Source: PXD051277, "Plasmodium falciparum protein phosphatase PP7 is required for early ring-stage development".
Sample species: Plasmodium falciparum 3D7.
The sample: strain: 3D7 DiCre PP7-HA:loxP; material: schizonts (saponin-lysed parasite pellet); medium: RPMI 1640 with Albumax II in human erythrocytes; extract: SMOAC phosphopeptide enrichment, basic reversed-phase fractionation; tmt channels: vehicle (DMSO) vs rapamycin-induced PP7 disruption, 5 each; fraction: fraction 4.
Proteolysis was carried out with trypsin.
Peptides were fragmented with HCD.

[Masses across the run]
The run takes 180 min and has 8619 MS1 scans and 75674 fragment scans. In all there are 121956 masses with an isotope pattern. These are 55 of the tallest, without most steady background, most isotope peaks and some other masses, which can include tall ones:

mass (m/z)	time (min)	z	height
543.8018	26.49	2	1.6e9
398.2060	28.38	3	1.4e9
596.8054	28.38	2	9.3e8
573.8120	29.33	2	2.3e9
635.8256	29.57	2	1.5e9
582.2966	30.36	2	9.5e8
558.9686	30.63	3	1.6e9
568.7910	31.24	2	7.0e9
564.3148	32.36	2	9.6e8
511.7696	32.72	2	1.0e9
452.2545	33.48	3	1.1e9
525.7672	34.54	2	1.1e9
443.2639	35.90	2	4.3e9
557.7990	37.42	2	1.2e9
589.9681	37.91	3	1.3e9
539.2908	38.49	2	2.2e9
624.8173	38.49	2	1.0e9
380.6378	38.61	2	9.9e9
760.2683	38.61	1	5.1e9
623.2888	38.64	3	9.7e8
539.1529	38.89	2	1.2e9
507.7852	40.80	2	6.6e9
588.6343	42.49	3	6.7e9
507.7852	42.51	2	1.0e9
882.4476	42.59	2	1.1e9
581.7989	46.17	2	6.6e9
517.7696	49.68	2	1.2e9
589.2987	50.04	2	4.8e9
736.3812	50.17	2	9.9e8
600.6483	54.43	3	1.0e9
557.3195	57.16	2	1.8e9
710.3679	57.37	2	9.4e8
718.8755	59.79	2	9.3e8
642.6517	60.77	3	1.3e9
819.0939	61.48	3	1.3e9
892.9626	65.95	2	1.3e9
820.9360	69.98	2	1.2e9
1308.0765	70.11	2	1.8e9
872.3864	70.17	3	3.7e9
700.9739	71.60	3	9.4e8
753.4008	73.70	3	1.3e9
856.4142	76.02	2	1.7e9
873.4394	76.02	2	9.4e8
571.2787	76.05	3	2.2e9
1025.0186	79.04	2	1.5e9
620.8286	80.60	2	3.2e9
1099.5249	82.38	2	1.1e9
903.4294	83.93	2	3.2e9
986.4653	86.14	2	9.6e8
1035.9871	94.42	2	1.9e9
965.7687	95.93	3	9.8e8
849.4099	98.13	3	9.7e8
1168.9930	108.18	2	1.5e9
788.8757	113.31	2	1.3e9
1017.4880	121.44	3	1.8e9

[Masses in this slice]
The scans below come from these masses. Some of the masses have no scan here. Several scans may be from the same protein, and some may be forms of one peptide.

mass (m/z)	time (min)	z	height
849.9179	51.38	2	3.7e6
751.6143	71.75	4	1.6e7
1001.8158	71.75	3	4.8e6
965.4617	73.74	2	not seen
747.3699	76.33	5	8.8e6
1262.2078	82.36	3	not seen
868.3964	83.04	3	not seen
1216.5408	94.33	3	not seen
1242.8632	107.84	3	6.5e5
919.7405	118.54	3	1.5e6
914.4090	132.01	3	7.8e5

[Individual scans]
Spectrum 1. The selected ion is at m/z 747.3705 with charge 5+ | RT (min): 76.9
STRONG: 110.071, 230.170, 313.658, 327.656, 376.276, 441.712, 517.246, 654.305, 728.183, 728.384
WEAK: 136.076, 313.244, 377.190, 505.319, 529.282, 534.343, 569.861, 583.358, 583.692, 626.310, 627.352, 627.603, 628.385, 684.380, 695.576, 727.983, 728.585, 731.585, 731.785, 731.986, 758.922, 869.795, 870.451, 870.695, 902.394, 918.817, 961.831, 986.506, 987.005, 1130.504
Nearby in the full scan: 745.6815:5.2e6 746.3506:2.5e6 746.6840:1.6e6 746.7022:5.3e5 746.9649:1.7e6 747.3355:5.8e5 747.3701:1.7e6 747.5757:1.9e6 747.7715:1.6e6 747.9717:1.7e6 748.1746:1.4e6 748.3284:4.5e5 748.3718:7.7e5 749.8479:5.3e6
What it could be:
* (tmt)-DGDHVEFYNK(tmt)PNEDNVS(ph)EK(tmt)NEEK(tmt): 80%
* (tmt)-DGDHVEFY(ph)NK(tmt)PNEDNVSEK(tmt)NEEK(tmt): 10%
These differ only in where the modification sits.
Protein: Conserved oligomeric Golgi complex subunit 6, putative (PF3D7_1465100, Q8IKI7)
Peak annotations, assuming the first: cleaved tag 230.170 | b3 517.246 | b4²⁺ 327.656 | b4 654.305 | imm(H) 110.071 | b6²⁺ 441.712 | y1 376.276 | y13-H3PO4²⁺+i 987.005 | b5²⁺ 377.190 | a4 626.310 | y13-H3PO4²⁺ 986.506 | y2 505.319 | y9-H3PO4²⁺ 758.922 | imm(Y) 136.076

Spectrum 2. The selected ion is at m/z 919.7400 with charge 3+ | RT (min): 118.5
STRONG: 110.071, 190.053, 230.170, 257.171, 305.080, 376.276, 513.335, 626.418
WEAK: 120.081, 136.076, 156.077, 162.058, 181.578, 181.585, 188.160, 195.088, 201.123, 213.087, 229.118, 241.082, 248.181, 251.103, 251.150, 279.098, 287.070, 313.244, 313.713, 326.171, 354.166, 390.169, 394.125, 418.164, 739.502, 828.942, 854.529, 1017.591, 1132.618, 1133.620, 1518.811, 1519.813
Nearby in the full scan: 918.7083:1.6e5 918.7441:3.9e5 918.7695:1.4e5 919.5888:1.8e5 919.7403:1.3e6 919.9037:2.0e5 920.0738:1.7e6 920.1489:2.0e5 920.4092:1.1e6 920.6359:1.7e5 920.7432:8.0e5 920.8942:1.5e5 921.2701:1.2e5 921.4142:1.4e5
What it could be:
* (ac)-M(ox)DLENDNNHGFS(ph)LDYDLLHK(tmt): 99%
Protein: Conserved oligomeric Golgi complex subunit 6, putative (PF3D7_1465100, Q8IKI7)
Peak annotations: y1 376.276 | y2 513.335 | cleaved tag 230.170 | b1 190.053 | b2 305.080 | y2²⁺ 257.171 | imm(H) 110.071 | y3 626.418 | DL-CO internal 201.123 | imm(Y) 136.076 | b2-CH4SO 241.082 | y4 739.502 | DL internal 229.118 | y5 854.529 | y3²⁺ 313.713 | y6 1017.591 | b3-CH4SO 354.166 | DY internal 279.098 | DY-CO internal 251.103 | b3 418.164 | imm(F) 120.081 | y11-H3PO4+i 1519.813 | a3 390.169 | DYD internal 394.125 | a1 162.058 | HG internal 195.088 | b2-H2O 287.070 | y11-H3PO4 1518.811 | y7+i 1133.620 | y7 1132.618 | LH internal 251.150

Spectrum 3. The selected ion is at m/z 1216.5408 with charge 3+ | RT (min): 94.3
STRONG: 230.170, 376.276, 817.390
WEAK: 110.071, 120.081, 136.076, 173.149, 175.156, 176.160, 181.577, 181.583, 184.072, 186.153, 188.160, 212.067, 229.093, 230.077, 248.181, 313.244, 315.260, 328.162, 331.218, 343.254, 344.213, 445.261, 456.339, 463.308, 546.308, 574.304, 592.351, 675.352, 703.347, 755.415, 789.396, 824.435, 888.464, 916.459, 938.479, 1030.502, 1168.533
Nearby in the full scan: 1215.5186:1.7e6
What it could be:
* (tmt)-TNEENVNSM(ox)NSVNNVNNFIDDNS(ph)YESK(tmt) picked at isotope +2: 99%
Protein: Actin-related protein, putative (PF3D7_0719300, Q8IBQ9)
Peak annotations: cleaved tag 230.170 | y1 376.276 | b5 817.390 | y2 463.308 | b4 703.347 | imm(Y) 136.076 | NN internal 229.093 | b6 916.459 | b3 574.304 | b7 1030.502 | a6 888.464 | y3 592.351 | y6-H3PO4 938.479 | imm(F) 120.081 | a3 546.308 | a4 675.352 | y8-H3PO4 1168.533 | b1 331.218 | y5-H3PO4 824.435 | NVN internal 328.162 | y4 755.415 | b2 445.261 | a5 789.396 | DN internal 230.077

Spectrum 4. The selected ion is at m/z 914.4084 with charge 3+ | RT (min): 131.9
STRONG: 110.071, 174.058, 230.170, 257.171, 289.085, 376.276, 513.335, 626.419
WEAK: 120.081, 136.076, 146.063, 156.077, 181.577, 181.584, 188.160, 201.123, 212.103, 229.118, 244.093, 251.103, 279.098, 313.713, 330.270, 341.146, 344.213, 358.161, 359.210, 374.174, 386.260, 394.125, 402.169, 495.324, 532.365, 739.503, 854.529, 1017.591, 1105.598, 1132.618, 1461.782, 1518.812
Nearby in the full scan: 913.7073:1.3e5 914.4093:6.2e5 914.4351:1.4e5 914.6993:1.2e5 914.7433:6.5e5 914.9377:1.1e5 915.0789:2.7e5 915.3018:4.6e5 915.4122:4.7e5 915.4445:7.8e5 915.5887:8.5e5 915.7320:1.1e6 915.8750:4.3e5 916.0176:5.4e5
Compared with scan 2, this peptide measures about 15.99 Da lighter. Shared peaks include scan 2's y2, y2²⁺, y3, y3²⁺, y4, y5, y6 and y7. Shifted by that mass: that scan's b1 to 174.058, b2 to 289.085, b3 to 402.169.
What it could be:
* (ac)-MDLENDNNHGFS(ph)LDYDLLHK(tmt): 99%
Protein: Conserved oligomeric Golgi complex subunit 6, putative (PF3D7_1465100, Q8IKI7)
Peak annotations: y1 376.276 | y2 513.335 | cleaved tag 230.170 | y2²⁺ 257.171 | imm(H) 110.071 | y3 626.419 | b2 289.085 | b1 174.058 | DL-CO internal 201.123 | imm(Y) 136.076 | a1 146.063 | y4 739.503 | y5 854.529 | b3 402.169 | DY internal 279.098 | a3 374.174 | y6 1017.591 | EN internal 244.093 | DL internal 229.118 | imm(F) 120.081 | DY-CO internal 251.103 | y3²⁺ 313.713 | DYD internal 394.125 | y10-H3PO4 1461.782 | y7 1132.618 | y2-H2O 495.324 | DLE internal 358.161 | y11-H3PO4 1518.812

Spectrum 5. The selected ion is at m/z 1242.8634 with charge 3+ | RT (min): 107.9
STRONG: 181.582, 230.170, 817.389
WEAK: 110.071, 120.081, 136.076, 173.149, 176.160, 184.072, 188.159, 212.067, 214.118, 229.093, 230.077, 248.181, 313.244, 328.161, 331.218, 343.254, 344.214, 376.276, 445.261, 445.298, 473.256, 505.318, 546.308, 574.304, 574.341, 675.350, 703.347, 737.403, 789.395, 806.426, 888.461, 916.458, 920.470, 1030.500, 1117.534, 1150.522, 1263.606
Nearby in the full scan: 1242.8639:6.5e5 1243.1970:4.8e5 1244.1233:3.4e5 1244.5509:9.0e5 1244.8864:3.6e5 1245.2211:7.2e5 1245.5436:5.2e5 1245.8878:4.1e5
What it could be:
* (tmt)-TNEENVNSM(ox)NS(ph)VNNVNNFIDDNSYES(ph)K(tmt) picked at isotope +1: 50%
* (tmt)-TNEENVNSM(ox)NSVNNVNNFIDDNS(ph)YES(ph)K(tmt) picked at isotope +1: 35%
These differ only in where the modification sits.
Protein: Actin-related protein, putative (PF3D7_0719300, Q8IBQ9)
Peak annotations, assuming the first: cleaved tag 230.170 | b5 817.389 | y1 376.276 | b4 703.347 | b6 916.458 | b7 1030.500 | y3-H3PO4 574.341 | b3 574.304 | y2-H3PO4 445.298 | a6 888.461 | imm(F) 120.081 | y4-H3PO4 737.403 | a3 546.308 | b1 331.218 | a5 789.395 | b2 445.261 | b8 1117.534 | NVN internal 328.161 | a4 675.350 | imm(Y) 136.076

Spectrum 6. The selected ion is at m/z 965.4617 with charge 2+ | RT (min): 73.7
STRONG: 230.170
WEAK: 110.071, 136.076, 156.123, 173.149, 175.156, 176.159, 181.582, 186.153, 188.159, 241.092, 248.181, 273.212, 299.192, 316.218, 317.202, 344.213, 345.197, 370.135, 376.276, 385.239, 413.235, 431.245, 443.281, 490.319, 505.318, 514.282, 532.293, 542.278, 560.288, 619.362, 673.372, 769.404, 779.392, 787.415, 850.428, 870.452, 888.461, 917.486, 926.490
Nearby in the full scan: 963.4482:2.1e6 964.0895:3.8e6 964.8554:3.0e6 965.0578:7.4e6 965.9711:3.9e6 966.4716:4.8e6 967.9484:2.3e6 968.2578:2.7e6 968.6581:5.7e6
What it could be: none found

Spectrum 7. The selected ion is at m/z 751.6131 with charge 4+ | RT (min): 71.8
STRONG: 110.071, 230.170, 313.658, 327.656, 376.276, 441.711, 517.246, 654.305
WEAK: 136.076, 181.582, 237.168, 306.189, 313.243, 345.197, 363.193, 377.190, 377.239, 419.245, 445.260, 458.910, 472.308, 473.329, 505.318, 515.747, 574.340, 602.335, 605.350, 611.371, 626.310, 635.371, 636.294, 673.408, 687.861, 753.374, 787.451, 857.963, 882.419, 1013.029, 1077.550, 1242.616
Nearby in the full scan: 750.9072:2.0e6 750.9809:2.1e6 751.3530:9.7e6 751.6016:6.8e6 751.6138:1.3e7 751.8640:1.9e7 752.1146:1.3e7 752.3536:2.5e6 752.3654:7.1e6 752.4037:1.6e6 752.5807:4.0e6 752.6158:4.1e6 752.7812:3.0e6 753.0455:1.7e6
What it could be:
* (tmt)-DGDHVEFYNK(tmt)PNEDNVS(ph)EK(tmt): 99%
Protein: Conserved oligomeric Golgi complex subunit 6, putative (PF3D7_1465100, Q8IKI7)
Peak annotations: b3 517.246 | cleaved tag 230.170 | b4²⁺ 327.656 | b4 654.305 | imm(H) 110.071 | y1 376.276 | b6²⁺ 441.711 | y3-H3PO4 574.340 | b5²⁺ 377.190 | y9-H3PO4 1242.616 | y2 505.318 | a4 626.310 | y4-H3PO4 673.408 | y5-H3PO4 787.451 | NK(tmt) internal 472.308 | b1 345.197 | b6 882.419 | b5 753.374 | imm(Y) 136.076 | b4-H2O 636.294 | YNK(tmt) internal 635.371

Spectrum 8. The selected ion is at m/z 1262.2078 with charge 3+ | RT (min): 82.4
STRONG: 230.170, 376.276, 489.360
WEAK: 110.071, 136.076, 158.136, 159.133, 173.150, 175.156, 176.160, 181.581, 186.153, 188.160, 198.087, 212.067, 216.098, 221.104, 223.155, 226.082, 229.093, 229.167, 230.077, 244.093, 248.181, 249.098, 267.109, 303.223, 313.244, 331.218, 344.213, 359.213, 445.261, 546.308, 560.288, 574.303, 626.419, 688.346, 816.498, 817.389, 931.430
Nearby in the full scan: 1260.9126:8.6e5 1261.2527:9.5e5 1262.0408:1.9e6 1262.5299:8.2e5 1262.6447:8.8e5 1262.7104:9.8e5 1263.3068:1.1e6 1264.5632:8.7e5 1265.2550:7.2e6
What it could be: unassigned

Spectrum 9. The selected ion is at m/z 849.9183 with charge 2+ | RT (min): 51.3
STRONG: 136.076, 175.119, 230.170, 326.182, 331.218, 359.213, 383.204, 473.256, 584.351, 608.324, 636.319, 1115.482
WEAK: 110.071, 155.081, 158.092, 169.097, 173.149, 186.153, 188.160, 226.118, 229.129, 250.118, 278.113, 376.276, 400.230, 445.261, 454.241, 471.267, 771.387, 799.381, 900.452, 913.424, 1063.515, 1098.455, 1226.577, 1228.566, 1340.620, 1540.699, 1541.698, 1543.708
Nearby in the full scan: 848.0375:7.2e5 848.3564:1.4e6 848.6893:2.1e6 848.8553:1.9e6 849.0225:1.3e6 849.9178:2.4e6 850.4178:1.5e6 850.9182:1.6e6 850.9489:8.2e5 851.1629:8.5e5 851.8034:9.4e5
What it could be:
* (tmt)-ENYYNSDIAGPAR: 99%
Protein: Rhoptry-associated protein 2 (PF3D7_0501600, Q8I484)
Peak annotations: cleaved tag 230.170 | y6 584.351 | b7 1115.482 | b3 636.319 | b2 473.256 | b1 359.213 | a3 608.324 | a1 331.218 | y1 175.119 | y3-NH3 326.182 | y4-NH3 383.204 | imm(Y) 136.076 | b4 799.381 | y12 1340.620 | y4 400.230 | b5 913.424 | AGP internal 226.118 | y5 471.267 | y10 1063.515 | a2 445.261 | y5-NH3 454.241 | b7-NH3 1098.455 | NY internal 278.113 | GP internal 155.081 | y11 1226.577 | a4 771.387 | y1-NH3 158.092 | NY-CO internal 250.118 | b8 1228.566 | PA internal 169.097 | y9 900.452 | y2-NH3 229.129

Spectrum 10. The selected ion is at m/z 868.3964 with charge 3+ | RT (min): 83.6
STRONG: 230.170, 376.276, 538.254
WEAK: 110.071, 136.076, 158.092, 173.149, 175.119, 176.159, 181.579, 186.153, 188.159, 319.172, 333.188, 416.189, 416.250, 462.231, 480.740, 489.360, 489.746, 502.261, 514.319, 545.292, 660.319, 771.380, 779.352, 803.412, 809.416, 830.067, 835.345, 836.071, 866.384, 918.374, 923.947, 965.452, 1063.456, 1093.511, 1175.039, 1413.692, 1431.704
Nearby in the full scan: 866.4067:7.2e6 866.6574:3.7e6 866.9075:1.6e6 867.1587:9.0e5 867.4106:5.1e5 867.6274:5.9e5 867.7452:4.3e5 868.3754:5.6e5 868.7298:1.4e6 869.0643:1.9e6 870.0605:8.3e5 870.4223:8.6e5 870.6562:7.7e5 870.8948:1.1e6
What it could be:
* (tmt)-SENC(cam)DIDMNK(tmt)LDS(ph)S(ph)K(tmt): 60%
Protein: Actin-related protein, putative (PF3D7_0719300, Q8IBQ9), if the peptide is right
Peak annotations: cleaved tag 230.170 | y1 376.276 | b5 835.345 | b7 1063.456

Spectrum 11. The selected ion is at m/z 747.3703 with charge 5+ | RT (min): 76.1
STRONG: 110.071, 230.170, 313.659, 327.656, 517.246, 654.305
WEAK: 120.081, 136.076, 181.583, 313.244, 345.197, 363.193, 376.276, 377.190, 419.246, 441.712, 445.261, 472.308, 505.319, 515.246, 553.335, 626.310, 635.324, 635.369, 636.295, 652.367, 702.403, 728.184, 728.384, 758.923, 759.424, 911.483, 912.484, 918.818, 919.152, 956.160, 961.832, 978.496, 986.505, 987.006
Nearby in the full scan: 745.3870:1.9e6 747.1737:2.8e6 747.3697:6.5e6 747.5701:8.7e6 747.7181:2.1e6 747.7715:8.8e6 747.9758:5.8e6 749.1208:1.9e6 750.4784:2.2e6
Compared with scan 7, this peptide measures about 729.39 Da heavier. Shared peaks include scan 7's b1, b3, b4, b4²⁺, b5²⁺, b6²⁺, y1 and y2.
What it could be:
* (tmt)-DGDHVEFYNK(tmt)PNEDNVS(ph)EK(tmt)NEEK(tmt): 95%
Protein: Conserved oligomeric Golgi complex subunit 6, putative (PF3D7_1465100, Q8IKI7)
Peak annotations: b3 517.246 | cleaved tag 230.170 | b4²⁺ 327.656 | imm(H) 110.071 | b4 654.305 | b6²⁺ 441.712 | y1 376.276 | b5²⁺ 377.190 | a4 626.310 | y9-H3PO4²⁺+i 759.424 | imm(Y) 136.076 | y9-H3PO4²⁺ 758.923 | y2 505.319 | NK(tmt) internal 472.308 | b1 345.197 | y13-H3PO4²⁺ 986.505 | b7²⁺ 515.246 | b4-H2O 636.295 | y5²⁺ 553.335 | imm(F) 120.081 | y7-H3PO4²⁺ 652.367 | YNK(tmt) internal 635.369

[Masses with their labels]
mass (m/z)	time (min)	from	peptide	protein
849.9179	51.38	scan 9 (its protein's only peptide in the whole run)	(tmt)-ENYYNSDIAGPAR	Rhoptry-associated protein 2 (Q8I484) (rests on one peptide)
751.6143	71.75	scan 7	(tmt)-DGDHVEFYNK(tmt)PNEDNVS(ph)EK(tmt)	Conserved oligomeric Golgi complex subunit 6, putative (Q8IKI7)
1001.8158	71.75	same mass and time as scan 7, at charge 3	(tmt)-DGDHVEFYNK(tmt)PNEDNVS(ph)EK(tmt)	Conserved oligomeric Golgi complex subunit 6, putative (Q8IKI7)
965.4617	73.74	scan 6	unlabelled	-
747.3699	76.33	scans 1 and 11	(tmt)-DGDHVEFYNK(tmt)PNEDNVS(ph)EK(tmt)NEEK(tmt)	Conserved oligomeric Golgi complex subunit 6, putative (Q8IKI7)
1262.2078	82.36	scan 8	unlabelled	-
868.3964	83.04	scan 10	(tmt)-SENC(cam)DIDMNK(tmt)LDS(ph)S(ph)K(tmt) (uncertain)	Actin-related protein, putative (Q8IBQ9), if the peptide is right
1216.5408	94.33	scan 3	(tmt)-TNEENVNSM(ox)NSVNNVNNFIDDNS(ph)YESK(tmt) picked at isotope +2	Actin-related protein, putative (Q8IBQ9)
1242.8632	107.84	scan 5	(tmt)-TNEENVNSM(ox)NS(ph)VNNVNNFIDDNSYES(ph)K(tmt) picked at isotope +1 (site uncertain)	Actin-related protein, putative (Q8IBQ9)
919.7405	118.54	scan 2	(ac)-M(ox)DLENDNNHGFS(ph)LDYDLLHK(tmt)	Conserved oligomeric Golgi complex subunit 6, putative (Q8IKI7)
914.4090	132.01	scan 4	(ac)-MDLENDNNHGFS(ph)LDYDLLHK(tmt)	Conserved oligomeric Golgi complex subunit 6, putative (Q8IKI7)

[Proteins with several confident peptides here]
- Scans 1, 2, 4, 7 and 11: 3 peptides of Conserved oligomeric Golgi complex subunit 6, putative (PF3D7_1465100, Q8IKI7). These scans cover residues 1-20 and 561-583 of its 867 residues.